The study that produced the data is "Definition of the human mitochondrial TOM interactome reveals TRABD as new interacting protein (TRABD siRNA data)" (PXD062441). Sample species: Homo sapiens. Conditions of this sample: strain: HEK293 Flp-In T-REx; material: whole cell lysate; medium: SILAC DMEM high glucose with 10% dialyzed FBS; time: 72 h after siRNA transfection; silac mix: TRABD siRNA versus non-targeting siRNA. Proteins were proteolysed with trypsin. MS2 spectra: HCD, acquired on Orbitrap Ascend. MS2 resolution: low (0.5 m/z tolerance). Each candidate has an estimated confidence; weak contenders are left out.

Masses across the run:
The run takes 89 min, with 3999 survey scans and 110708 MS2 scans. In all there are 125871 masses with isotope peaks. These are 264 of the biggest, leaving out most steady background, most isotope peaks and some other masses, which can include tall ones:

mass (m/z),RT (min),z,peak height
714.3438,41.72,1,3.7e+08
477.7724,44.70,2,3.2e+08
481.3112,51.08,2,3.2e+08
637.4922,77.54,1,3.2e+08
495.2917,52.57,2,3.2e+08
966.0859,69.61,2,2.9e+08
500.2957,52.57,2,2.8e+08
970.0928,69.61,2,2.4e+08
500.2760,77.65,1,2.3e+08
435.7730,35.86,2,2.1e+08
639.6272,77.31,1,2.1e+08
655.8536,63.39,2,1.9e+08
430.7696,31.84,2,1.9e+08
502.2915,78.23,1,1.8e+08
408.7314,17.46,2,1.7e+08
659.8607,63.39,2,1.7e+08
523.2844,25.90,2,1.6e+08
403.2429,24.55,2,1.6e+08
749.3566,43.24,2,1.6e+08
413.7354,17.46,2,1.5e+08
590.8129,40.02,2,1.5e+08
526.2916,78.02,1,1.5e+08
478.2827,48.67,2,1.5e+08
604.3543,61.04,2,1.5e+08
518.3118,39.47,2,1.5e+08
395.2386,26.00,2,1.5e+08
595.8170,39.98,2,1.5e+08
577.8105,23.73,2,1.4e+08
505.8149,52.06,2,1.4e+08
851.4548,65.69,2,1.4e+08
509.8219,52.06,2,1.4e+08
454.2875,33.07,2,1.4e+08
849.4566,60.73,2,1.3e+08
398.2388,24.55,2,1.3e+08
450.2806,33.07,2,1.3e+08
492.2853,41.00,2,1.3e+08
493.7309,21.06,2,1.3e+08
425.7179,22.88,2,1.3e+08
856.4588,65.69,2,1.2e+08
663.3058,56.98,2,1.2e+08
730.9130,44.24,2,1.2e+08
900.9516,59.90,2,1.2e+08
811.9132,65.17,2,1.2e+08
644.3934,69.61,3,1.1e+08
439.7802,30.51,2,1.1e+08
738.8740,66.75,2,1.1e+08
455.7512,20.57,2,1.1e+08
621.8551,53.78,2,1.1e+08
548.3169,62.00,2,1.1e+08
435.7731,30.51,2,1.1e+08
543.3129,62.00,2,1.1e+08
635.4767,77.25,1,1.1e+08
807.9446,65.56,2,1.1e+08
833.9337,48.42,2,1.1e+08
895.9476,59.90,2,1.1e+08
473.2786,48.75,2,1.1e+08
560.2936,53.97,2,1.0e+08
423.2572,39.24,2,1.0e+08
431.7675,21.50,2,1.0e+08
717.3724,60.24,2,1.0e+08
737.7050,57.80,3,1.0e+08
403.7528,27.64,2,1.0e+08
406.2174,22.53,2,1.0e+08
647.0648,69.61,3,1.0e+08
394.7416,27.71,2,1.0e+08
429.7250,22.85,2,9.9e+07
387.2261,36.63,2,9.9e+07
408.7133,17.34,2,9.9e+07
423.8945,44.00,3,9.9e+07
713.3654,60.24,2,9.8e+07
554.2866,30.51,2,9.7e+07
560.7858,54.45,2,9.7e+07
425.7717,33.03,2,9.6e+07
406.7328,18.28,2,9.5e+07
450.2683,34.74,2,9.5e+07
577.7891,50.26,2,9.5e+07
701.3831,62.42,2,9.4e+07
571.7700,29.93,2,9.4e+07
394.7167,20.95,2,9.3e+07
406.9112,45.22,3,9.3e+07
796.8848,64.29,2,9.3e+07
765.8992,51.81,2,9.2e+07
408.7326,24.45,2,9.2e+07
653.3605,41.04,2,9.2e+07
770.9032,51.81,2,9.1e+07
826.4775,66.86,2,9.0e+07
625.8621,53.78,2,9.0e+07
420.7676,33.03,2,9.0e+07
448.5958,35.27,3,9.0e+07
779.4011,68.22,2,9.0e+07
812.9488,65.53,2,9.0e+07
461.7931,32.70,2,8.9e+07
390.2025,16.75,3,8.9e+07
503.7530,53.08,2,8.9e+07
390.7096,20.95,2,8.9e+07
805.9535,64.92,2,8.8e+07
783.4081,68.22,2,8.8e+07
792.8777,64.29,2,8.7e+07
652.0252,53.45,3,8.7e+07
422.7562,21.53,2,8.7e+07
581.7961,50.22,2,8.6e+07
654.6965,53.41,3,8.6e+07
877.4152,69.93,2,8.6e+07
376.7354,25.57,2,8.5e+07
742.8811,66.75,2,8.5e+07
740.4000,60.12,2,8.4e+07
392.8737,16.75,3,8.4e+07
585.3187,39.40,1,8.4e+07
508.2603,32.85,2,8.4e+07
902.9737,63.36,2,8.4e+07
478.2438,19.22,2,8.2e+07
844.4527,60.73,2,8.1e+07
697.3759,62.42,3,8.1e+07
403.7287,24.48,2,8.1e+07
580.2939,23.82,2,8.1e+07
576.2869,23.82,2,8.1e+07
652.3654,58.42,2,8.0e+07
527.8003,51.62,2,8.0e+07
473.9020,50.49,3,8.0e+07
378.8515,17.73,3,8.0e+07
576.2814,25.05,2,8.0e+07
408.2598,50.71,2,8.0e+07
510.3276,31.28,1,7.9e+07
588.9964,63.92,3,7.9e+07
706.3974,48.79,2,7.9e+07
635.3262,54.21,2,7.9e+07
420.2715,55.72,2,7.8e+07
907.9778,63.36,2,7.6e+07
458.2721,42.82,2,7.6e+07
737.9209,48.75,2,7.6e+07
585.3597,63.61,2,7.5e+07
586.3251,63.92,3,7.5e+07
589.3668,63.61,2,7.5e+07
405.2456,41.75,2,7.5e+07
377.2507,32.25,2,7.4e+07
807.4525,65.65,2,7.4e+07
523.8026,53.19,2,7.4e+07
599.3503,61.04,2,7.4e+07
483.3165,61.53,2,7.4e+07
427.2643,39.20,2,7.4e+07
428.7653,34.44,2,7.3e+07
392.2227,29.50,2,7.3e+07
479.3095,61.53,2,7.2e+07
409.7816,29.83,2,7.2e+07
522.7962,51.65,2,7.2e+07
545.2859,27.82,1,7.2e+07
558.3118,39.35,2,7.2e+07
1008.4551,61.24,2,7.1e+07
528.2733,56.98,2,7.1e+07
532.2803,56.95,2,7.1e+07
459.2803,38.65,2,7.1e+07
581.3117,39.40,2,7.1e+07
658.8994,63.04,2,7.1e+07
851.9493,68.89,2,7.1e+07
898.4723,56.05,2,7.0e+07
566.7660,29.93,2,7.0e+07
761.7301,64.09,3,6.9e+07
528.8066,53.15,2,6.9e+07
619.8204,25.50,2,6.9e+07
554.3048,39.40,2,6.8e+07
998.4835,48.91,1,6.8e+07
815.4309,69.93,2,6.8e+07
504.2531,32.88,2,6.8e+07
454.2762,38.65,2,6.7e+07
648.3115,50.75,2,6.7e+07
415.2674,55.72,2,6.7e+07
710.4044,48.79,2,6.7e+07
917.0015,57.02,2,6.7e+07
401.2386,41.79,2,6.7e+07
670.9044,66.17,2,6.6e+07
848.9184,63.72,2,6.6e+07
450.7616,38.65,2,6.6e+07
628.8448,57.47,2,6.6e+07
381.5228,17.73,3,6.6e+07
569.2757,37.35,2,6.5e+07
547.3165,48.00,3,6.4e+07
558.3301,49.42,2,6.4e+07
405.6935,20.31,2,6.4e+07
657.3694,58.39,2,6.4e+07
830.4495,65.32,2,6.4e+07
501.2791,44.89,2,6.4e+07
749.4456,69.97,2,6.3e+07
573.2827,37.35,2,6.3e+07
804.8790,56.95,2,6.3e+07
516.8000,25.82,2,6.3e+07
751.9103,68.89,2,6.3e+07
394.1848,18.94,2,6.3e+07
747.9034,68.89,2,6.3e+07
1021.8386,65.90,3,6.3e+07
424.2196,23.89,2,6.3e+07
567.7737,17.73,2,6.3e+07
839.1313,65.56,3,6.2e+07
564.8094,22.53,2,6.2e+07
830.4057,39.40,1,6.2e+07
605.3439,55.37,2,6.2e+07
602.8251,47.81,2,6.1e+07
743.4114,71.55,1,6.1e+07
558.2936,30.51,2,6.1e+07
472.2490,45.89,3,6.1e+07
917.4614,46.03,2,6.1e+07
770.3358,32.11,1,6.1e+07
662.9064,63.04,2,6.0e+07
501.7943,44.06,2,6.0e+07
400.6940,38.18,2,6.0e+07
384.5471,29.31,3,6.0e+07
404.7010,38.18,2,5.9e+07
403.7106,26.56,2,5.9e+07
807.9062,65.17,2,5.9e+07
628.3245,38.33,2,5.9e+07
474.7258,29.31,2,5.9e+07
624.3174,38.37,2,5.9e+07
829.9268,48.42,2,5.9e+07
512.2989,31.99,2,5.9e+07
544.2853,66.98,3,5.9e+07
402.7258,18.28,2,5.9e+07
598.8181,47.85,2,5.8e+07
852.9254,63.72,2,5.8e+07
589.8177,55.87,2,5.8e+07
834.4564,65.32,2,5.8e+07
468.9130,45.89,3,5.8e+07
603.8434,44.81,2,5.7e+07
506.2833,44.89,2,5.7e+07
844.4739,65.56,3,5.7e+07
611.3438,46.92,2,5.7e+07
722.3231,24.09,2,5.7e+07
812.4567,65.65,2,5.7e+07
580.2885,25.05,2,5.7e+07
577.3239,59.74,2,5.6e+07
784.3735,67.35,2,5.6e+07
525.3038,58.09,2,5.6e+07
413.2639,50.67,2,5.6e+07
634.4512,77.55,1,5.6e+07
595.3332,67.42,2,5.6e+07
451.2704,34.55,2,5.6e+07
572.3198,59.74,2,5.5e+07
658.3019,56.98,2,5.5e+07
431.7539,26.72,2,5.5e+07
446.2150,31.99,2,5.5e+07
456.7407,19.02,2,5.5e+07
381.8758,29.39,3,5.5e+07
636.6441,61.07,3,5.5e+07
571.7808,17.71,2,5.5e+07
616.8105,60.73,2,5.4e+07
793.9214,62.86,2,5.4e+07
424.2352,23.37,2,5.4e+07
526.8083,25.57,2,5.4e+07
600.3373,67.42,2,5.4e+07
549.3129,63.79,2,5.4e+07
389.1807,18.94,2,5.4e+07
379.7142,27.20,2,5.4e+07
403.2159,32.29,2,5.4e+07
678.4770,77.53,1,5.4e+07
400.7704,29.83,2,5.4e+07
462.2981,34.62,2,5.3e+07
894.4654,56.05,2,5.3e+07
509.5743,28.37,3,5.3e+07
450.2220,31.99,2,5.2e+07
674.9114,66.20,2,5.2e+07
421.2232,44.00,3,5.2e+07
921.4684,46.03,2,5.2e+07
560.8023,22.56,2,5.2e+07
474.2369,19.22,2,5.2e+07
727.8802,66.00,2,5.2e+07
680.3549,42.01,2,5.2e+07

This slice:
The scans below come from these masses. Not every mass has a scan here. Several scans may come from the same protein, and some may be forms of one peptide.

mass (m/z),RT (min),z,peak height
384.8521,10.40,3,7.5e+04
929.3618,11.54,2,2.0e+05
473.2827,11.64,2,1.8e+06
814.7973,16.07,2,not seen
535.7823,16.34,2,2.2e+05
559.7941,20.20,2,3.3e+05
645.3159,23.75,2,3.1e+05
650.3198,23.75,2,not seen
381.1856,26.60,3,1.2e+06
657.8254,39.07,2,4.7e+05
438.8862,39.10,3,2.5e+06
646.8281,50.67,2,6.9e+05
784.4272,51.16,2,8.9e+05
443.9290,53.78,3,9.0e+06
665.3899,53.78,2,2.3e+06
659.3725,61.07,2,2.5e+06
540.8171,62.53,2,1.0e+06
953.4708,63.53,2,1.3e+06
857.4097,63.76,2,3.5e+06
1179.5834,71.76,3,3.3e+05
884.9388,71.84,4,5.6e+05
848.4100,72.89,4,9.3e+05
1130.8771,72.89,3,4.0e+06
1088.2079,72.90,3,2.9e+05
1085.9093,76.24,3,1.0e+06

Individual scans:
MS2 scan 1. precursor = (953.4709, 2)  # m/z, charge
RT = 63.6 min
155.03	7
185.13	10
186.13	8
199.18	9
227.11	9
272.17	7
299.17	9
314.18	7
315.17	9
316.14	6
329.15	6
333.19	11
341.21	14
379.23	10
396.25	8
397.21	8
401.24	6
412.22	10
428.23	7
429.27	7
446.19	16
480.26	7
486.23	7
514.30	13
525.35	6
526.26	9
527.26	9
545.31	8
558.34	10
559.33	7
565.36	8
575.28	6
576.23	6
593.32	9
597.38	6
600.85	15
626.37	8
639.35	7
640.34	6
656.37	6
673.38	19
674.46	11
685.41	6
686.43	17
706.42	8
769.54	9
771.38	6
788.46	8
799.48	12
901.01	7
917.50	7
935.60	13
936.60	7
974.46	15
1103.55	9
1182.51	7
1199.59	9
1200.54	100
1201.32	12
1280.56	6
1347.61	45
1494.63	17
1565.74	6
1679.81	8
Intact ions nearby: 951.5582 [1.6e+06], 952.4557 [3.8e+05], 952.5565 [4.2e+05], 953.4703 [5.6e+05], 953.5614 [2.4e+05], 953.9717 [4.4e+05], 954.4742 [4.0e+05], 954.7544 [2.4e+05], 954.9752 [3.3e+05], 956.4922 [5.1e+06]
Fragment assignments: y1 +R[Label:13C(6)15N(4)] (185.13), y3 +NF (446.19), y4 +V (545.31), y5 +Q (673.38), y6 +D (788.46), y7 +E (917.50), y8 +G (974.46), y9 +E (1103.55), y10 +P (1200.54), y10 2+ (600.85), y11 +F (1347.61), y12 +F (1494.63), y13 +A (1565.74), y14 +N (1679.81), b2 +II (227.11), b3 +N (341.21), b4 +A (412.22), b5 +F (559.33), b6 +F (706.42), y2-H2O (314.18), y2-NH3 (315.17), y3-H2O (428.23), y4-H2O (527.26), y5-NH3 (656.37), y6-NH3 (771.38), y10-H2O (1182.51), a2 (199.18)
Candidate sequences: {"IINAFFPEGEDQVNFR[Label:13C(6)15N(4)]": "99%"}
Source protein: Calcineurin B homologous protein 1 (CHP1, Q99653)

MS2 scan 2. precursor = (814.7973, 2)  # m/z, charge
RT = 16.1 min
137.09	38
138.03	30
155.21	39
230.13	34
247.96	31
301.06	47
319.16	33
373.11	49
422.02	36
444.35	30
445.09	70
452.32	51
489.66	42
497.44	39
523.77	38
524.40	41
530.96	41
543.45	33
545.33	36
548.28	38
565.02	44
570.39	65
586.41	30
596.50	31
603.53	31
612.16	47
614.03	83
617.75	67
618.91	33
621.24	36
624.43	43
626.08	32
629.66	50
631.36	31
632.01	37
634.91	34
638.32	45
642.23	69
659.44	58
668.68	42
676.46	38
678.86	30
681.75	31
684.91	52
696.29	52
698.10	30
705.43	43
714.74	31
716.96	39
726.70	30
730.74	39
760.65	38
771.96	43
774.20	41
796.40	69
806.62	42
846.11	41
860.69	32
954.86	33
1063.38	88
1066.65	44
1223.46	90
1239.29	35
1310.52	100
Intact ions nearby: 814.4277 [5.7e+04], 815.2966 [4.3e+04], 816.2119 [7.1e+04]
Fragment assignments: y1 +K[Label:13C(6)15N(2)] (155.21), y3 +SM (373.11), y4 +A (444.35), y6 +SQ (659.44), y8 2+ +ED (452.32), y9 +C[Carbamidomethyl] (1063.38), y10 +C[Carbamidomethyl] (1223.46), y11 +S (1310.52), b2 +C[Carbamidomethyl]S (247.96), b3 +A (319.16), y1-H2O (137.09), b3-H2O (301.06), a6 (698.10)
Candidate sequences: {"C[Carbamidomethyl]SASC[Carbamidomethyl]C[Carbamidomethyl]EDSQASMK[Label:13C(6)15N(2)]": "99%"}
Source protein: Protein FAM136A (FAM136A, Q96C01)

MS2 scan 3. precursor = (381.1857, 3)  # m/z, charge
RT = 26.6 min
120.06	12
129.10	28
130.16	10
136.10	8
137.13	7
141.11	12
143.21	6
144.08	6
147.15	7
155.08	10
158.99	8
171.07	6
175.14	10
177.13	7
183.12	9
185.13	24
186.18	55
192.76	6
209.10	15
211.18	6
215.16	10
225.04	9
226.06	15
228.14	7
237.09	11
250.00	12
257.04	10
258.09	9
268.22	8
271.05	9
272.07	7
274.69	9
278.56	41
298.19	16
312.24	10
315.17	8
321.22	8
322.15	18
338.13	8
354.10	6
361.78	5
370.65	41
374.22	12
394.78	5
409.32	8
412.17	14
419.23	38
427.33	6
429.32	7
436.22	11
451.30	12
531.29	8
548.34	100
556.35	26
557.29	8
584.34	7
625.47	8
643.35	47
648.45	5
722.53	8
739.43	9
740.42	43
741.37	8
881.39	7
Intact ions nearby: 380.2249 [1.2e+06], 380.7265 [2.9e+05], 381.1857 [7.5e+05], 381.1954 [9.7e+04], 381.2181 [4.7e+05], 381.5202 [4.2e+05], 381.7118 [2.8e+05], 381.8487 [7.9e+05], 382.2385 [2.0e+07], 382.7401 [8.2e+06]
Fragment assignments: y1 +R[Label:13C(6)15N(4)] (185.13), y3 +FS (419.23), y4 +H (556.35), y4 2+ (278.56), y5 +S (643.35), y5 2+ (322.15), y6 +P (740.42), y6 2+ (370.65), b3 +NGV (271.05), b5 2+ +MP (250.00), y6-H2O 2+ (361.78), b2-NH3 (155.08), a4 (374.22), Imm-F (120.06), y4 13C (557.29), y6 13C (741.37)
Candidate sequences: {"NGVMPSHFSR[Label:13C(6)15N(4)]": "99%"}
Source protein: Small ribosomal subunit protein eS19 (RPS19, P39019)

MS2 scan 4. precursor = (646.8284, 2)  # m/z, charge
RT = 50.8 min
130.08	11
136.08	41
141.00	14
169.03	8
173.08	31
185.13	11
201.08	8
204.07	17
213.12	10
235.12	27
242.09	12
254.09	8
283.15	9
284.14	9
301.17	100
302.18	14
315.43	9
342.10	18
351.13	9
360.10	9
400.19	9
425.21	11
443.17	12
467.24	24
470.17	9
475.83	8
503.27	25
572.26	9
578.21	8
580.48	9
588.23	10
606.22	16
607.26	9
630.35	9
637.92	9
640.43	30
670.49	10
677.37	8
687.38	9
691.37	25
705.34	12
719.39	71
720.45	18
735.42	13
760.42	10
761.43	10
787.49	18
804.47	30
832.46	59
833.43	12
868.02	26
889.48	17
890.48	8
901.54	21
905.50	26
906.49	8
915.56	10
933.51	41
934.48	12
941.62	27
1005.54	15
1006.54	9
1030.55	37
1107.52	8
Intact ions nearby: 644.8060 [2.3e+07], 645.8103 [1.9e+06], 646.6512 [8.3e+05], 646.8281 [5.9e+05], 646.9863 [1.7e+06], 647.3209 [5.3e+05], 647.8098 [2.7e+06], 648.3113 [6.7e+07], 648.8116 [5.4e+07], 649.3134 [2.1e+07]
Fragment assignments: y1 +R[Label:13C(6)15N(4)] (185.13), y2 +G (242.09), y4 +ID (470.17), y6 +GL (640.43), y7 +F (787.49), y8 +N (901.54), y9 +E (1030.55), a2 (235.12), precursor-H2O 2+ (637.92)
Candidate sequences: {"YVENFGLIDGR[Label:13C(6)15N(4)]": "99%"}
Source protein: Signal peptidase complex subunit 2 (SPCS2, Q15005)

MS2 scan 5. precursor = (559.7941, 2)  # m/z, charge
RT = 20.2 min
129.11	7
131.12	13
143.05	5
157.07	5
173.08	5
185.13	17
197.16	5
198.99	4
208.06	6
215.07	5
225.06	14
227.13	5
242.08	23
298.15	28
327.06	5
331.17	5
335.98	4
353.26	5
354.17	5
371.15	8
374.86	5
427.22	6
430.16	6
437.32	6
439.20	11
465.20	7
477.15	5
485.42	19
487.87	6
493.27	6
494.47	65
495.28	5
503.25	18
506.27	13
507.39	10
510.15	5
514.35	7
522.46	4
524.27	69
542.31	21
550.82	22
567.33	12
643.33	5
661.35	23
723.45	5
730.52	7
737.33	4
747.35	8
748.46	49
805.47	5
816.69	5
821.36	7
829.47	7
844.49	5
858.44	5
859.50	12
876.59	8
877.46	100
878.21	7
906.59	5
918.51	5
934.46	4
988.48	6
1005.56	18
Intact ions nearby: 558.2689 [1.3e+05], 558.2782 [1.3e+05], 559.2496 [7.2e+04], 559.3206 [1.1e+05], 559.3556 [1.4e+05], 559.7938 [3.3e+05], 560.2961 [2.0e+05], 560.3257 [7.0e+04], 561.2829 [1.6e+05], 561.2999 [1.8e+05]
Fragment assignments: y1 +R[Label:13C(6)15N(4)] (185.13), y2 +L (298.15), y3 +E (427.22), y4 +P (524.27), y5 +H (661.35), y5 2+ (331.17), y6 +S (748.46), y7 +E (877.46), y7 2+ (439.20), y8 +Q (1005.56), y8 2+ (503.25), b2 +IQ (242.08), b3 +E (371.15), b7 (821.36), b8 +L (934.46), y4-H2O (506.27), y5-H2O (643.33), y7-H2O (859.50), y8-NH3 (988.48), y8-H2O 2+ (494.47), b2-NH3 (225.06), b3-H2O (353.26), precursor-H2O 2+ (550.82)
Candidate sequences: {"IQESHPELR[Label:13C(6)15N(4)]": "99%"}
Source protein: Sideroflexin-1 (SFXN1, Q9H9B4)

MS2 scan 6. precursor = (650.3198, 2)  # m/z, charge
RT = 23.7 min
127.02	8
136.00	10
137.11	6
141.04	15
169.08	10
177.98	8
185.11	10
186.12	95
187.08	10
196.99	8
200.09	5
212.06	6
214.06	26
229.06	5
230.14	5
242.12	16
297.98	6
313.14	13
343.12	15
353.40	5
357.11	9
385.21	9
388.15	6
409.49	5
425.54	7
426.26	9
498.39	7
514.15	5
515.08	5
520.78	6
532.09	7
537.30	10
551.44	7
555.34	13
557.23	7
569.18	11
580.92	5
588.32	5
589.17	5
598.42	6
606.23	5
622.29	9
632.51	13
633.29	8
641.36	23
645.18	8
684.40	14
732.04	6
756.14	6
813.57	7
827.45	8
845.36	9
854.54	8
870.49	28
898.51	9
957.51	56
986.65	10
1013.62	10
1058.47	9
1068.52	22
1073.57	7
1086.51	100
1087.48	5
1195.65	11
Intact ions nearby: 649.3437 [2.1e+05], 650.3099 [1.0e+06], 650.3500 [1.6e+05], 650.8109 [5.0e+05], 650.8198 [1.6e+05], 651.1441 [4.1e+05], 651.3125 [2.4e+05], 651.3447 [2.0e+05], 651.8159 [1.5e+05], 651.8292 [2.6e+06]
Fragment assignments: y1 +R[Label:13C(6)15N(4)] (185.11), y5 (569.18), y9 (898.51), y10 +C[Carbamidomethyl] (1058.47), b2 +QL (242.12), y5-H2O (551.44), y10-H2O 2+ (520.78), b3-NH3 (385.21), a2 (214.06), a9 (845.36), precursor-H2O 2+ (641.36)
Candidate sequences: {"QLC[Carbamidomethyl]GGSQAAIER[Label:13C(6)15N(4)]": "60%"}
Source protein: Ran-binding protein 9 (RANBP9, Q96S59), if the peptide is right

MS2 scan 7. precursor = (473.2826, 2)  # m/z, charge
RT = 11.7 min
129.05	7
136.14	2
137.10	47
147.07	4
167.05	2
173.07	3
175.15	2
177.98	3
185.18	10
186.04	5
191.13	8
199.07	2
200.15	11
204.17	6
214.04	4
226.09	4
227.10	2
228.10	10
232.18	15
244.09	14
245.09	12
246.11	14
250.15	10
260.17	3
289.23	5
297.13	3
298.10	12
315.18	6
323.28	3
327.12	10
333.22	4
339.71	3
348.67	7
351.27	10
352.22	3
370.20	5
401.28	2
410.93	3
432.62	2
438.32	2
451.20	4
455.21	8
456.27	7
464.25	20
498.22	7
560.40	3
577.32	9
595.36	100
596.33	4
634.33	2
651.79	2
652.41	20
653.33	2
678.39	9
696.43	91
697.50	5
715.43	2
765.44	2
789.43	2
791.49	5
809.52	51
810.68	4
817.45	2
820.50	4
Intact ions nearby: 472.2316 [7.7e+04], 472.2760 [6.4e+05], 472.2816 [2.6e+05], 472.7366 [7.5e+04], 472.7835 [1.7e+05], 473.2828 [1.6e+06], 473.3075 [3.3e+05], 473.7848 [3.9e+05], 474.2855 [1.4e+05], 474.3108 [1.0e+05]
Fragment assignments: y1 +R[Label:13C(6)15N(4)] (185.18), y3 +GQ (370.20), y4 +Q (498.22), y5 +P (595.36), y5 2+ (298.10), y6 +T (696.43), y7 +L (809.52), b2 +K[Label:13C(6)15N(2)]L (250.15), b3 +T (351.27), y5-H2O (577.32), y6-H2O (678.39), y7-H2O (791.49), b2-H2O (232.18), b3-H2O (333.22), a3 (323.28), precursor-H2O 2+ (464.25), y5 13C (596.33), y6 13C (697.50), y7 13C (810.68)
Candidate sequences: {"K[Label:13C(6)15N(2)]LTPQGQR[Label:13C(6)15N(4)]": "99%"}
Source protein: Small ribosomal subunit protein eS19 (RPS19, P39019)

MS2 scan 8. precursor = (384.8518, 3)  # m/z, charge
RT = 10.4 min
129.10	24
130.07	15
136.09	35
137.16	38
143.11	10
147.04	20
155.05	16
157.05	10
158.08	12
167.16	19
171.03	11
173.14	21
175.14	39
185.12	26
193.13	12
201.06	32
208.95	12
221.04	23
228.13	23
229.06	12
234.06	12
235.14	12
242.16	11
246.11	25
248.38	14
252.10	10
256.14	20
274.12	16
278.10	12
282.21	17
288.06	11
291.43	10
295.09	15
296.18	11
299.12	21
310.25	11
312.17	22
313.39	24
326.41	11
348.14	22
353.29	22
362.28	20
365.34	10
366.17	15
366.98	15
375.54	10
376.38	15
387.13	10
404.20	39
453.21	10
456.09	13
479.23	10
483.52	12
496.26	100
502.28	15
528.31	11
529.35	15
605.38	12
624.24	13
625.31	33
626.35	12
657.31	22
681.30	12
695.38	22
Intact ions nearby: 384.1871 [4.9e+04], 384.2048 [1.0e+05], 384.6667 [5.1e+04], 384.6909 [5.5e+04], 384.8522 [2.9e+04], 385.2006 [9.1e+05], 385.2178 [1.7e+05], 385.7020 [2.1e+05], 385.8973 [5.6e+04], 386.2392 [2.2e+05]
Fragment assignments: none made
Candidate sequences: unknown

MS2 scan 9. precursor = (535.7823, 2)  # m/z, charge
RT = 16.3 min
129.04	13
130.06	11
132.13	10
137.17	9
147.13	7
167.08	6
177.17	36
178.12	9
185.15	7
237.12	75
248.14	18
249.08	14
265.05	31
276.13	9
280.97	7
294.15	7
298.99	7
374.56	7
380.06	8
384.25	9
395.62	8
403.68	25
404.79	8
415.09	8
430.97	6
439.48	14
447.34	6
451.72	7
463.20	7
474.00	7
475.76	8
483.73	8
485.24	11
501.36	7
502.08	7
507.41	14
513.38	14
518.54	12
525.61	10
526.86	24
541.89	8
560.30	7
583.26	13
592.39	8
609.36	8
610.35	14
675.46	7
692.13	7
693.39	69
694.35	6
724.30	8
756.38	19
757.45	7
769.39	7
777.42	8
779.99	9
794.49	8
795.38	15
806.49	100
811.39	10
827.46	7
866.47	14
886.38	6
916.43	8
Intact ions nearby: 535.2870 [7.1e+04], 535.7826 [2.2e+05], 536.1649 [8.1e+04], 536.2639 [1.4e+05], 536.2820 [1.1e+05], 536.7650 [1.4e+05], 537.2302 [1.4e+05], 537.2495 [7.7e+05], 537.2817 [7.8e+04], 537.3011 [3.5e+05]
Fragment assignments: y1 +R[Label:13C(6)15N(4)] (185.15), y4 +EGK[Label:13C(6)15N(2)] (507.41), y6 +GE (693.39), y7 +L (806.49), y7 2+ (403.68), y8 2+ +Y (485.24), b2 +TY (265.05), b8 (886.38), y1-H2O (167.08), a2 (237.12), precursor-H2O 2+ (526.86), y6 13C (694.35)
Candidate sequences: {"TYLGEEGK[Label:13C(6)15N(2)]R[Label:13C(6)15N(4)]": "99%"}
Source protein: N-terminal Xaa-Pro-Lys N-methyltransferase 1 (NTMT1, Q9BV86)

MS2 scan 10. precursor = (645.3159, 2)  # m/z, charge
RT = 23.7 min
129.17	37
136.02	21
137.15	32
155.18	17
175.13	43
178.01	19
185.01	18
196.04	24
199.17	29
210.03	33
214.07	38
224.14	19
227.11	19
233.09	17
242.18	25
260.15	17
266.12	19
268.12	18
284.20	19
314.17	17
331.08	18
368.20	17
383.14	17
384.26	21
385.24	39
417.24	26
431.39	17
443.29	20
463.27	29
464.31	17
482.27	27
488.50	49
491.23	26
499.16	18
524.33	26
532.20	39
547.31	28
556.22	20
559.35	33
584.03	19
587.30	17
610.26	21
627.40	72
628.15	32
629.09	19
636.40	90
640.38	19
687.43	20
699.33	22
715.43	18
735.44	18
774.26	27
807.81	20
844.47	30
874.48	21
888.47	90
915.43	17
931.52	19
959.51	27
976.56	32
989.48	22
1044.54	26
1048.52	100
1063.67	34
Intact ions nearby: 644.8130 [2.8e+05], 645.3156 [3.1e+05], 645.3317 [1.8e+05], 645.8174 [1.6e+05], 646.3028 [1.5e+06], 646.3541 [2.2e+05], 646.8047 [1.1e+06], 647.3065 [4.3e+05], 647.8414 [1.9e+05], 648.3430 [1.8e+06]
Fragment assignments: y1 +R (175.13), y3 +IE (417.24), y4 +A (488.50), y5 +A (559.35), y6 +Q (687.43), y9 +GGS (888.47), y10 +C[Carbamidomethyl] (1048.52), b2 +QL (242.18), b2-H2O (224.14), b3-H2O (384.26), b3-NH3 (385.24), b5-NH3 (499.16), a2 (214.07), precursor-H2O 2+ (636.40)
Candidate sequences: {"QLC[Carbamidomethyl]GGSQAAIER": "99%"}
Source protein: Ran-binding protein 9 (RANBP9, Q96S59)

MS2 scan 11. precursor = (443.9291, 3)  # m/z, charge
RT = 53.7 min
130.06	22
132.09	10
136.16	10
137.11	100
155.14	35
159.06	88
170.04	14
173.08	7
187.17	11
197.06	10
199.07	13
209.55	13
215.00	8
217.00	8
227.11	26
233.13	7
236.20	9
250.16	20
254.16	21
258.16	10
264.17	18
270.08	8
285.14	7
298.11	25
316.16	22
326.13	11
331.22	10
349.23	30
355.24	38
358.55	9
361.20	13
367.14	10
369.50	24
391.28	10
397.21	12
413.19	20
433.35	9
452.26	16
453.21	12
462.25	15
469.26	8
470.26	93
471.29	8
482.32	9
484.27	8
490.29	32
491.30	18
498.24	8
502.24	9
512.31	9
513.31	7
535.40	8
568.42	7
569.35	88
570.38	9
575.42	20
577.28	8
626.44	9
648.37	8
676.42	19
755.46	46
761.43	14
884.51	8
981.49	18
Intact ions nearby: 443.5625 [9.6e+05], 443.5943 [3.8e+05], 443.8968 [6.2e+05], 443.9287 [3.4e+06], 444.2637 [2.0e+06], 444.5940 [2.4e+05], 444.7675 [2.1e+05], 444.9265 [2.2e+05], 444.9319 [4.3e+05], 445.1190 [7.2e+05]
Fragment assignments: y1 +K[Label:13C(6)15N(2)] (155.14), y2 +V (254.16), y3 +T (355.24), y4 +D (470.26), y5 +V (569.35), y5 2+ (285.14), y6 +W (755.46), y7 +E (884.51), y8 +P (981.49), b2 +LK[Label:13C(6)15N(2)] (250.16), b3 +V (349.23), b5 +PE (575.42), b6 +W (761.43), y1-H2O (137.11), y2-H2O (236.20), y4-H2O (452.26), b2-NH3 (233.13), b3-H2O (331.22), Imm-W (159.06), y4 13C (471.29), y5 13C (570.38)
Candidate sequences: {"LK[Label:13C(6)15N(2)]VPEWVDTVK[Label:13C(6)15N(2)]": "99%"}
Source protein: Small ribosomal subunit protein eS19 (RPS19, P39019)

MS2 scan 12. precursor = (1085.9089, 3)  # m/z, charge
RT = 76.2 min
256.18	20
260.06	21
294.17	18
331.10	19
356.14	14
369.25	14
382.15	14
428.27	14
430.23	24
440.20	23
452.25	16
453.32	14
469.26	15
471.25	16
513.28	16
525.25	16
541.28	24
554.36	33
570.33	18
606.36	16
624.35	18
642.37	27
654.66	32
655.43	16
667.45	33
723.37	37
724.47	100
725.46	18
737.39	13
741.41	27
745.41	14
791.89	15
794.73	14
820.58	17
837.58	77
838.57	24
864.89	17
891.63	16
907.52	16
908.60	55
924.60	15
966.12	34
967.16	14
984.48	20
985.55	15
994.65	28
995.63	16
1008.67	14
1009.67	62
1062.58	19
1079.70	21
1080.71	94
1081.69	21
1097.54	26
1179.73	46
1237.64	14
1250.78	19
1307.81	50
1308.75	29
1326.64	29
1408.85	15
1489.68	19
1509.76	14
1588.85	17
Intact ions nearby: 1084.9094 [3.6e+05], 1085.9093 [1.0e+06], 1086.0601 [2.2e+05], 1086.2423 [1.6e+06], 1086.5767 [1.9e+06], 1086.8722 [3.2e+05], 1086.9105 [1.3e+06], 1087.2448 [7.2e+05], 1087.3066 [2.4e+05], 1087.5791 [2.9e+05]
Fragment assignments: y2 +TK[Label:13C(6)15N(2)] (256.18), y3 +L (369.25), y4 +A (440.20), y5 +N (554.36), y6 +L (667.45), y7 +G (724.47), y8 +L (837.58), y9 +A (908.60), y10 +T (1009.67), y11 +A (1080.71), y12 +V (1179.73), y13 +A (1250.78), y14 +G (1307.81), y14 2+ (654.66), y15 +T (1408.85), y16 +T (1509.76), b3 +SGD (260.06), b4 +A (331.10), b5 +P (428.27), b6 +L (541.28), b7 +T (642.37), b8 +V (741.41), b10 +NE (984.48), b11 +L (1097.54), b14 +GTA (1326.64), b15 +Y (1489.68), b15 2+ (745.41), b16 +V (1588.85), b19 2+ +SAT (924.60), y8-NH3 (820.58), y9-NH3 (891.63), y11-H2O (1062.58), b7-H2O (624.35), b8-H2O (723.37), b13-H2O (1237.64), b21-H2O 2+ (994.65), a6 (513.28), y7 13C (725.46), b10 13C (985.55), y11 13C (1081.69), y14 13C (1308.75)
Candidate sequences: {"SGDAPLTVNELGTAYVSATTGAVATALGLNALTK[Label:13C(6)15N(2)]": "99%"}
Source protein: Sideroflexin-1 (SFXN1, Q9H9B4)

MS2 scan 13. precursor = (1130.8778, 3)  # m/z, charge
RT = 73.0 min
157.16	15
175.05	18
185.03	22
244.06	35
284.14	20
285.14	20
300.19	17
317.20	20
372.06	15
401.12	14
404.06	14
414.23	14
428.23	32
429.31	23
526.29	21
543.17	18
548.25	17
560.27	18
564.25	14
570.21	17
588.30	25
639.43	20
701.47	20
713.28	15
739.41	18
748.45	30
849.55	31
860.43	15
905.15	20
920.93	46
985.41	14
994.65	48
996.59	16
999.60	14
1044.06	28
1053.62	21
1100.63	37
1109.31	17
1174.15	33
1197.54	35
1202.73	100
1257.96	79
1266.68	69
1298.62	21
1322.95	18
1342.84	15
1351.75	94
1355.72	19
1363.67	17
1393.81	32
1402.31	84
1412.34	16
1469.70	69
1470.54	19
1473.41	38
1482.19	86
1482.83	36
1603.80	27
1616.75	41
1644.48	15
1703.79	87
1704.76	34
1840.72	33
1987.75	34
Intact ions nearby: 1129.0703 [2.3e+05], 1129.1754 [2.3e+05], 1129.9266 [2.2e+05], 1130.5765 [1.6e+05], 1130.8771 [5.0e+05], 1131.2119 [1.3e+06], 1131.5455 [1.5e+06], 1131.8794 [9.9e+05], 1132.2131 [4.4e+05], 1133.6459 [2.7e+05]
Fragment assignments: y1 +R (175.05), y4 +LME (548.25), y6 +SL (748.45), y7 +T (849.55), y8 +F (996.59), y9 +G (1053.62), y11 +GS (1197.54), y12 +T (1298.62), y13 +G (1355.72), y15 +GG (1469.70), y16 +F (1616.75), y17 +S (1703.79), y18 +H (1840.72), y18 2+ (920.93), y19 +F (1987.75), y19 2+ (994.65), y20 2+ +V (1044.06), y21 2+ +L (1100.63), y22 2+ +F (1174.15), y23 2+ +G (1202.73), y24 2+ +Q (1266.68), y25 2+ +L (1322.95), y26 2+ +G (1351.75), y27 2+ +T (1402.31), y28 2+ +C[Carbamidomethyl] (1482.19), y30 2+ +DQ (1603.80), b2 +LA (185.03), b3 +D (300.19), b4 +Q (428.23), b5 +C[Carbamidomethyl] (588.30), y19-H2O 2+ (985.41), y26-H2O 2+ (1342.84), b5-H2O (570.21), a5 (560.27), a2 or y1-H2O (157.16), y15 13C (1470.54), y17 13C (1704.76)
Candidate sequences: {"LADQC[Carbamidomethyl]TGLQGFLVFHSFGGGTGSGFTSLLMER": "99%"}
Source protein: Tubulin alpha-1B chain (TUBA1B, P68363) (or a close relative)

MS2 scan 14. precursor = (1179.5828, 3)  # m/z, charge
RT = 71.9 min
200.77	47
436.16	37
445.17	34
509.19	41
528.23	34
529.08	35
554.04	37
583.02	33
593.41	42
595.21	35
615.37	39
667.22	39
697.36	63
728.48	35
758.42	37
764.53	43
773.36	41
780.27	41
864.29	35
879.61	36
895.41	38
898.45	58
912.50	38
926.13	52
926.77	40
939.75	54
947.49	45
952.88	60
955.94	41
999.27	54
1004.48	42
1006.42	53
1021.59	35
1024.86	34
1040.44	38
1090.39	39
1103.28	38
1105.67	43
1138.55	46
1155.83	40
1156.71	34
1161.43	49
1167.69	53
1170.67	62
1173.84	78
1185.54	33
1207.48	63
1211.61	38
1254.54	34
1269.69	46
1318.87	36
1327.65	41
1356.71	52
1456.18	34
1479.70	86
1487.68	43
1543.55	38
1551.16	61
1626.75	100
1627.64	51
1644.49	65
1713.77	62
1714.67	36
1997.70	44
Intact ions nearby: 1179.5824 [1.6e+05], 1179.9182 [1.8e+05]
Fragment assignments: y3 +MER[Label:13C(6)15N(4)] (445.17), y6 +SLL (758.42), y8 +FT (1006.42), y15 (1479.70), y16 +F (1626.75), y17 +S (1713.77), y18 2+ +H (926.13), y19 2+ +F (999.27), y21 2+ +LV (1105.67), y26 2+ (1356.71), y28 2+ +C[Carbamidomethyl]T (1487.68), y29 2+ +Q (1551.16), y31 2+ +AD (1644.49), b4 (436.16), b12 (1327.65), b16 2+ (912.50), b17 2+ +S (955.94), y11 or y23 2+ (1207.48), precursor-H2O 3+ (1173.84), y16 13C (1627.64), y17 13C (1714.67)
Candidate sequences: {"K[Label:13C(6)15N(2)]LADQC[Carbamidomethyl]TGLQGFLVFHSFGGGTGSGFTSLLMER[Label:13C(6)15N(4)]": "90%"}
Source protein: Tubulin alpha-1B chain (TUBA1B, P68363) (or a close relative)

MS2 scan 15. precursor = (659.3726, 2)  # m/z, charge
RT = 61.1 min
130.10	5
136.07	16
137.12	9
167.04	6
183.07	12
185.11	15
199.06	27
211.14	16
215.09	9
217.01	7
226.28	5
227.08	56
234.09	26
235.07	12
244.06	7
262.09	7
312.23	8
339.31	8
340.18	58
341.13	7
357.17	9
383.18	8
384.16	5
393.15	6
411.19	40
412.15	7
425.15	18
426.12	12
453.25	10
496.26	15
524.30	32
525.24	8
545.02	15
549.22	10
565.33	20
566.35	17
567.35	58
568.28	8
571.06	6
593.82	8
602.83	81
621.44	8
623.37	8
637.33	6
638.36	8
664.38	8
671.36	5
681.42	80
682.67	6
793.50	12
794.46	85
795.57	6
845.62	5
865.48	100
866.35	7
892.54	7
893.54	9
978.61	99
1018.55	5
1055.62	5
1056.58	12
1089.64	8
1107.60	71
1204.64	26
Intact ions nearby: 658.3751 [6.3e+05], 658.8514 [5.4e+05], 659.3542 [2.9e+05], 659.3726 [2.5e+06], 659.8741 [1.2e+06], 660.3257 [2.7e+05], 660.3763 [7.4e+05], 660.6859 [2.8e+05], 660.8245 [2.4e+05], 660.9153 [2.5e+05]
Fragment assignments: y1 +R[Label:13C(6)15N(4)] (185.11), y3 +GD (357.17), y5 +PL (567.35), y6 +N (681.42), y7 +I (794.46), y8 +A (865.48), y9 +L (978.61), y10 +E (1107.60), y11 +P (1204.64), y11 2+ (602.83), b2 +IP (211.14), b3 +E (340.18), b4 +L (453.25), b5 +A (524.30), b6 +I (637.33), b10 (1018.55), y1-H2O (167.04), y5-H2O (549.22), y6-NH3 (664.38), y10-H2O (1089.64), y11-H2O 2+ (593.82), a2 (183.07), a3 (312.23), a5 (496.26), b5 13C (525.24), y5 13C (568.28), y7 13C (795.57), y8 13C (866.35)
Candidate sequences: {"IPELAINPLGDR[Label:13C(6)15N(4)]": "99%"}
Source protein: Calcineurin B homologous protein 1 (CHP1, Q99653)

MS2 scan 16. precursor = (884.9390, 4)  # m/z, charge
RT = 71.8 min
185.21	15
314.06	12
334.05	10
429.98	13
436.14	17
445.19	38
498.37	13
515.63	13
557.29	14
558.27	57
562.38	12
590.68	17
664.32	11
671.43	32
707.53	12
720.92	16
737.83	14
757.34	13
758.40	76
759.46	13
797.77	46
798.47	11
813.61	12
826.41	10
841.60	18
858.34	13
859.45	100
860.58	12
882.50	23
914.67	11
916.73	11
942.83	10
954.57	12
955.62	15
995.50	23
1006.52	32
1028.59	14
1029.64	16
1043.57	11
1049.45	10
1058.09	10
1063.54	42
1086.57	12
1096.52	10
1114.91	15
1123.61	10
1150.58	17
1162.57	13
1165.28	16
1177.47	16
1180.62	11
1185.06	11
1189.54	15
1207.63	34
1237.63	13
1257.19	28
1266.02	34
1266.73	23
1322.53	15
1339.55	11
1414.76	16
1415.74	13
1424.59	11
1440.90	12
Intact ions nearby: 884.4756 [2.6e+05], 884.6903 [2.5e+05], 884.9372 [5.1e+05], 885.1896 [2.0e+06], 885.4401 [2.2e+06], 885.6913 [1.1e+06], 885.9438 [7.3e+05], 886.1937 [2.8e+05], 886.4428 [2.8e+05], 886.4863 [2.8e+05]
The same neutral mass as scan 14, in a different charge state and at about the same time. The peaks in common include scan 14's b4, y3, y6 and y8.
Fragment assignments: y1 +R[Label:13C(6)15N(4)] (185.21), y2 +E (314.06), y3 +M (445.19), y4 +L (558.27), y5 +L (671.43), y6 +S (758.40), y7 +T (859.45), y8 +F (1006.52), y9 +G (1063.54), y10 +S (1150.58), y11 +G (1207.63), b4 (436.14), b8 (882.50), b9 +L (995.50), b9 2+ (498.37), b10 +Q (1123.61), b10 2+ (562.38), b11 +G (1180.62), b12 2+ +F (664.32), b13 2+ +L (720.92), b18 2+ (1029.64), b19 2+ +G (1058.09), b20 2+ +G (1086.57), b21 2+ +G (1114.91), b24 2+ +TGS (1237.63), b25 2+ +G (1266.02), b26 2+ +F (1339.55), y11-H2O (1189.54), b11-H2O (1162.57), b23-H2O 2+ (1185.06), b25-H2O 2+ (1257.19), y21-H2O 2+ or y31 3+ (1096.52), y6 13C (759.46), y7 13C (860.58)
Candidate sequences: {"K[Label:13C(6)15N(2)]LADQC[Carbamidomethyl]TGLQGFLVFHSFGGGTGSGFTSLLMER[Label:13C(6)15N(4)]": "99%"}
Source protein: Tubulin alpha-1B chain (TUBA1B, P68363) (or a close relative)

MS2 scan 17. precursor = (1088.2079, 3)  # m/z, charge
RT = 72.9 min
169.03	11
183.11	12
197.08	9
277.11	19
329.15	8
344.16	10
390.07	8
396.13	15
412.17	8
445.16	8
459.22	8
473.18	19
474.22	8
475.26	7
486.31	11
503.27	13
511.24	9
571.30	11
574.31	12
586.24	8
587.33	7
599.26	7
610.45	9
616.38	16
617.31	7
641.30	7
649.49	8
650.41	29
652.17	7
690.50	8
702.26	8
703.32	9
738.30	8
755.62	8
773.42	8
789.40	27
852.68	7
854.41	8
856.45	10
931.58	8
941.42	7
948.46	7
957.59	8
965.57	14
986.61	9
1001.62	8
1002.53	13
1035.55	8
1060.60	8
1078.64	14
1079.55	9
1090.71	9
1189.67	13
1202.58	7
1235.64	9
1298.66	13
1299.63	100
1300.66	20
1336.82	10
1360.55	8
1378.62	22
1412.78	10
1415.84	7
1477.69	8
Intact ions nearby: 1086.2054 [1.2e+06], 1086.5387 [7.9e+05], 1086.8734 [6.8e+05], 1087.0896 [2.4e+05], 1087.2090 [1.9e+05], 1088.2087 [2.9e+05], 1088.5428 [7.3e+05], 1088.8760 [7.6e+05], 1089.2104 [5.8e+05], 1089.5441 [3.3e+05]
Fragment assignments: y5 (574.31), y6 +Q (702.26), y7 +S (789.40), y9 +NV (1002.53), y11 +LS (1202.58), y12 +P (1299.63), y12 2+ (650.41), y13 +I (1412.78), b4 (390.07), b5 +L (503.27), b6 +L (616.38), b7 +S (703.32), b9 +FD (965.57), b13 (1378.62), b5-NH3 (486.31), b6-NH3 (599.26), b9-NH3 (948.46), b10-H2O (1060.60), b16-H2O 2+ (852.68), b10 or b20-H2O 2+ (1078.64), b6 13C (617.31), y12 13C (1300.66)
Candidate sequences: {"FGGQLLSFDIGDQPVFEIPLSNVSQC[Carbamidomethyl]TTGK[Label:13C(6)15N(2)]": "99%"}
Source protein: FACT complex subunit SSRP1 (SSRP1, Q08945)

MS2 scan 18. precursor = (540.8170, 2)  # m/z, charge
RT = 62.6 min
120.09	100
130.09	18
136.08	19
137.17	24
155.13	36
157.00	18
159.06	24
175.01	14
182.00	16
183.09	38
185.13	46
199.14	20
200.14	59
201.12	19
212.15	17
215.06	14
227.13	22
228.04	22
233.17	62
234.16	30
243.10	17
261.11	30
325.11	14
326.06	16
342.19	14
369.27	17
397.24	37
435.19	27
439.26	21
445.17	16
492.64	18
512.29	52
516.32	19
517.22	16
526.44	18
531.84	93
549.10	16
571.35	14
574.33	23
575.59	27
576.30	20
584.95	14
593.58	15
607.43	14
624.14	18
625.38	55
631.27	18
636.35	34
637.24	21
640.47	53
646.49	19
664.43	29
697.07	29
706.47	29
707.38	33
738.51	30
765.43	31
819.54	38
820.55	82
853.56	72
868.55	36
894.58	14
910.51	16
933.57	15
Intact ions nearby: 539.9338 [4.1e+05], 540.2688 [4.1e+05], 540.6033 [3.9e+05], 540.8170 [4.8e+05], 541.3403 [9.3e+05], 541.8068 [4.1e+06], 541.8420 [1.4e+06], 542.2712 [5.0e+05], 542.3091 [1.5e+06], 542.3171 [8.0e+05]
Fragment assignments: y1 +R[Label:13C(6)15N(4)] (185.13), y3 +LV (397.24), y4 +D (512.29), y5 +I (625.38), y6 +L (738.51), y7 +D (853.56), b3-H2O (325.11), b3-NH3 (326.06), b4-NH3 (439.26), a2 (200.14), precursor-H2O 2+ (531.84)
Candidate sequences: {"QVDLIDLVR[Label:13C(6)15N(4)]": "99%"}
Source protein: General transcription factor 3C polypeptide 4 (GTF3C4, Q9UKN8)

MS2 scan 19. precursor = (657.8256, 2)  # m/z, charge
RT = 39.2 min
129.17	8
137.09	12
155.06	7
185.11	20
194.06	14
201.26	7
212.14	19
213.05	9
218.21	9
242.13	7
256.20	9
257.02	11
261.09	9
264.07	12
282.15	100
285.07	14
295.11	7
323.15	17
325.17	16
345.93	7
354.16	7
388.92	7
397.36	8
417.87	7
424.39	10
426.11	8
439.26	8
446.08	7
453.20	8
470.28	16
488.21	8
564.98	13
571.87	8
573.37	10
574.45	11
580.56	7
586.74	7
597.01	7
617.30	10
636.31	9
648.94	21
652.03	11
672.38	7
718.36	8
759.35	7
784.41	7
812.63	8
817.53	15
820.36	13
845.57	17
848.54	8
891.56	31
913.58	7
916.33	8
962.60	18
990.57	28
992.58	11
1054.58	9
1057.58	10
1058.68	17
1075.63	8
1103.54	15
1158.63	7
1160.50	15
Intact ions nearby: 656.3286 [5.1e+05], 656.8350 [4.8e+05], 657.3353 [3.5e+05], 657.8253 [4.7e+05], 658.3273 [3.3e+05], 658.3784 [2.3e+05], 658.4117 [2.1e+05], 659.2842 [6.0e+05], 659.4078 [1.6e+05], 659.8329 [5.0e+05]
Fragment assignments: y1 +R[Label:13C(6)15N(4)] (185.11), y2 +P (282.15), y3 +D (397.36), y7 (845.57), y8 +F (992.58), b3 +ANH (323.15), b4 +F (470.28), b5 +F (617.30), b6 +T (718.36), b7 +V (817.53), b4-NH3 (453.20), a3 (295.11), precursor-H2O 2+ (648.94)
Candidate sequences: {"ANHFFTVTDPR[Label:13C(6)15N(4)]": "99%"}
Source protein: Sideroflexin-1 (SFXN1, Q9H9B4)

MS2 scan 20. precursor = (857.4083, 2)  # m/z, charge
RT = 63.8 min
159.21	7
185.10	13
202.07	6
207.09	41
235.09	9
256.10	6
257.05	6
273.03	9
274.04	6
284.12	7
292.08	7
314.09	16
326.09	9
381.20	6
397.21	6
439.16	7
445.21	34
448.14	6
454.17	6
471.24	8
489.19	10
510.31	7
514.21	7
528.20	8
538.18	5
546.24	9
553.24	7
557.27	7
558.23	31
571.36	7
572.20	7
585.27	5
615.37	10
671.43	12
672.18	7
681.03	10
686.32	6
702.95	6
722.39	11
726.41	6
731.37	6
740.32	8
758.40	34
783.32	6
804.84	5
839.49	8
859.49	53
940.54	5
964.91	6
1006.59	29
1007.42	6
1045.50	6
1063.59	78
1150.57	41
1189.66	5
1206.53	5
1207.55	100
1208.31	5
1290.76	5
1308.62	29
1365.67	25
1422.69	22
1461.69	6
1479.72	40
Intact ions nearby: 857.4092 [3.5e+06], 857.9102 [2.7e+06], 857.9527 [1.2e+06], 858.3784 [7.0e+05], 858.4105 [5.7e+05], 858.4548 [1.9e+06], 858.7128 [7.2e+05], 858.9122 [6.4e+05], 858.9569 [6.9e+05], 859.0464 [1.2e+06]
Compared with scan 14, this peptide measures about 1822.92 Da lighter. The peaks in common include that scan's y3, y6, y8 and y15.
Fragment assignments: y1 +R[Label:13C(6)15N(4)] (185.10), y2 +E (314.09), y3 +M (445.21), y4 +L (558.23), y5 +L (671.43), y6 +S (758.40), y7 +T (859.49), y8 +F (1006.59), y9 +G (1063.59), y10 +S (1150.57), y11 +G (1207.55), y12 +T (1308.62), y13 +G (1365.67), y14 +G (1422.69), y15 +G (1479.72), b2 +SF (235.09), b3 +G (292.08), y9-H2O (1045.50), y11-H2O (1189.66), y12-H2O (1290.76), y14-H2O 2+ (702.95), y15-H2O (1461.69), y15-H2O 2+ (731.37), y16-H2O 2+ (804.84), b6-H2O (489.19), b7-H2O (546.24), a2 (207.09), y15 2+ or y6-H2O (740.32), y8 13C (1007.42)
Candidate sequences: {"SFGGGTGSGFTSLLMER[Label:13C(6)15N(4)]": "99%"}
Source protein: Tubulin alpha-1B chain (TUBA1B, P68363) (or a close relative)

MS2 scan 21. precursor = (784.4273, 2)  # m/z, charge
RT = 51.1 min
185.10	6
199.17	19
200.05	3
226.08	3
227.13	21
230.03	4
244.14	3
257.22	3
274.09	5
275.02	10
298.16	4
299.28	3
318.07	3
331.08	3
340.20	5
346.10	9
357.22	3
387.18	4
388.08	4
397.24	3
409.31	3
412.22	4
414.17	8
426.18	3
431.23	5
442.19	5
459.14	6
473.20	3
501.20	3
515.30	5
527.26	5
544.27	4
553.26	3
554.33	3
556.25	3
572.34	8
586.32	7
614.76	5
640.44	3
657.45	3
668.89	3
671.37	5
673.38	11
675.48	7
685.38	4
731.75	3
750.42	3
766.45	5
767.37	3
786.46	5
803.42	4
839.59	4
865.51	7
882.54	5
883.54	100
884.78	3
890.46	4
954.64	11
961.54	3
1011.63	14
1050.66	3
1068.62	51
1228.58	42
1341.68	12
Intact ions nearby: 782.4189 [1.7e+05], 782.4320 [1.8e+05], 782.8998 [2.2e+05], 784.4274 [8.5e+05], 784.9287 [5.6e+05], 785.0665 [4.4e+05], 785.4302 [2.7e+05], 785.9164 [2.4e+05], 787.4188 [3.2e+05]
Fragment assignments: y1 +R[Label:13C(6)15N(4)] (185.10), y3 +TQ (414.17), y4 +T (515.30), y6 +SA (673.38), y7 +L (786.46), y8 +P (883.54), y9 +A (954.64), y10 +G (1011.63), y11 +G (1068.62), y12 +C[Carbamidomethyl] (1228.58), y13 +L (1341.68), y13 2+ (671.37), b2 +LL (227.13), b3 +L (340.20), b7 (685.38), y3-NH3 (397.24), y8-H2O (865.51), y11-H2O (1050.66), a2 (199.17)
Candidate sequences: {"LLLC[Carbamidomethyl]GGAPLSATTQR[Label:13C(6)15N(4)]": "99%"}
Source protein: Fatty acid CoA ligase Acsl3 (ACSL3, O95573)

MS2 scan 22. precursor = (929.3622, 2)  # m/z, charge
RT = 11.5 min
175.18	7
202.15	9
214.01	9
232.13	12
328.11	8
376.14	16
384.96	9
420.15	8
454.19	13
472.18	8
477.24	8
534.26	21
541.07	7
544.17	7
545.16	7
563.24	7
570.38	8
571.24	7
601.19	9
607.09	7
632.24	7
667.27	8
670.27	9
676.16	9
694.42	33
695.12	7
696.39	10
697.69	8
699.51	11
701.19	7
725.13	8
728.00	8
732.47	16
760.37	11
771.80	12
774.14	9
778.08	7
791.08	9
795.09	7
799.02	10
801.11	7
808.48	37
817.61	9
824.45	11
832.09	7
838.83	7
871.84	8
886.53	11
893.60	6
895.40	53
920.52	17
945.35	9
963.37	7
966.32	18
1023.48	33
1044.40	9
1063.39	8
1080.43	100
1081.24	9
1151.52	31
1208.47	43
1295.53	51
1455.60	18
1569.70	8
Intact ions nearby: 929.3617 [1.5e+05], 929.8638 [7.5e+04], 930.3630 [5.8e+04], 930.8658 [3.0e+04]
Fragment assignments: y1 +R (175.18), y2 +G (232.13), y4 +GS (376.14), y5 +T (477.24), y6 +G (534.26), y7 +C[Carbamidomethyl] (694.42), y8 +N (808.48), y9 +S (895.40), y10 +A (966.32), y11 +G (1023.48), y12 +G (1080.43), y13 +A (1151.52), y14 +G (1208.47), y15 +S (1295.53), y16 +C[Carbamidomethyl] (1455.60), y18 +GG (1569.70), b3 +SGG (202.15), b7 (563.24), b13 (963.37), y12-NH3 (1063.39), b5-H2O (328.11), b7-H2O (545.16), b8-H2O (632.24), b10-H2O (760.37), b13-H2O (945.35), precursor-H2O 2+ (920.52), y12 13C (1081.24)
Candidate sequences: {"SGGSGGC[Carbamidomethyl]SGAGGASNC[Carbamidomethyl]GTGSGR": "99%"}
Source protein: Signal peptidase complex subunit 2 (SPCS2, Q15005)

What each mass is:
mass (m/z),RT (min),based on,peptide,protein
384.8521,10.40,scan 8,unknown,-
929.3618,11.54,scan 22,SGGSGGC[Carbamidomethyl]SGAGGASNC[Carbamidomethyl]GTGSGR,SPCS2
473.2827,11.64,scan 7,K[Label:13C(6)15N(2)]LTPQGQR[Label:13C(6)15N(4)],RPS19
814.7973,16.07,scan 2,C[Carbamidomethyl]SASC[Carbamidomethyl]C[Carbamidomethyl]EDSQASMK[Label:13C(6)15N(2)],FAM136A
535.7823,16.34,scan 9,TYLGEEGK[Label:13C(6)15N(2)]R[Label:13C(6)15N(4)],NTMT1
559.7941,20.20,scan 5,IQESHPELR[Label:13C(6)15N(4)],SFXN1
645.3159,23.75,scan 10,QLC[Carbamidomethyl]GGSQAAIER,RANBP9
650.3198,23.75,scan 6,QLC[Carbamidomethyl]GGSQAAIER[Label:13C(6)15N(4)] (uncertain),"RANBP9, if the peptide is right"
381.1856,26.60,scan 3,NGVMPSHFSR[Label:13C(6)15N(4)],RPS19
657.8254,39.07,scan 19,ANHFFTVTDPR[Label:13C(6)15N(4)],SFXN1
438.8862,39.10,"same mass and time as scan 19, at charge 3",ANHFFTVTDPR[Label:13C(6)15N(4)],SFXN1
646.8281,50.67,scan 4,YVENFGLIDGR[Label:13C(6)15N(4)],SPCS2
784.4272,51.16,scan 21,LLLC[Carbamidomethyl]GGAPLSATTQR[Label:13C(6)15N(4)],ACSL3
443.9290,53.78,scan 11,LK[Label:13C(6)15N(2)]VPEWVDTVK[Label:13C(6)15N(2)],RPS19
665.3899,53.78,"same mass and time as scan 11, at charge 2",LK[Label:13C(6)15N(2)]VPEWVDTVK[Label:13C(6)15N(2)],RPS19
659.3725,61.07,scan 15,IPELAINPLGDR[Label:13C(6)15N(4)],CHP1
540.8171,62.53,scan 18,QVDLIDLVR[Label:13C(6)15N(4)],GTF3C4
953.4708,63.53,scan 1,IINAFFPEGEDQVNFR[Label:13C(6)15N(4)],CHP1
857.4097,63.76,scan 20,SFGGGTGSGFTSLLMER[Label:13C(6)15N(4)],TUBA1B (or a close relative)
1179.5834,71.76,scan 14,K[Label:13C(6)15N(2)]LADQC[Carbamidomethyl]TGLQGFLVFHSFGGGTGSGFTSLLMER[Label:13C(6)15N(4)],TUBA1B (or a close relative)
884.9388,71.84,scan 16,K[Label:13C(6)15N(2)]LADQC[Carbamidomethyl]TGLQGFLVFHSFGGGTGSGFTSLLMER[Label:13C(6)15N(4)],TUBA1B (or a close relative)
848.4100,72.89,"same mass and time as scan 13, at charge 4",LADQC[Carbamidomethyl]TGLQGFLVFHSFGGGTGSGFTSLLMER,TUBA1B (or a close relative)
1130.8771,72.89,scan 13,LADQC[Carbamidomethyl]TGLQGFLVFHSFGGGTGSGFTSLLMER,TUBA1B (or a close relative)
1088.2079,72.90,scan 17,FGGQLLSFDIGDQPVFEIPLSNVSQC[Carbamidomethyl]TTGK[Label:13C(6)15N(2)],SSRP1
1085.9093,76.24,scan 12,SGDAPLTVNELGTAYVSATTGAVATALGLNALTK[Label:13C(6)15N(2)],SFXN1

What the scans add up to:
- Scans 1 and 15: 2 peptides of Calcineurin B homologous protein 1 (CHP1, Q99653). These scans cover residues 54-81 of its 195 residues.
- Scans 3, 7 and 11: 3 peptides of Small ribosomal subunit protein eS19 (RPS19, P39019). These scans cover residues 28-38, 85-94 and 122-129 of its 145 residues.
- Scans 4 and 22: 2 peptides of Signal peptidase complex subunit 2 (SPCS2, Q15005). These scans cover residues 11-32 and 74-84 of its 226 residues.
- Scans 5, 12 and 19: 3 peptides of Sideroflexin-1 (SFXN1, Q9H9B4). These scans cover residues 25-35, 137-170 and 306-314 of its 322 residues.
- Scans 13, 14, 16 and 20: 3 peptides of Tubulin alpha-1B chain (TUBA1B, P68363). These scans cover residues 124-156 of its 451 residues. Each could also come from a close relative.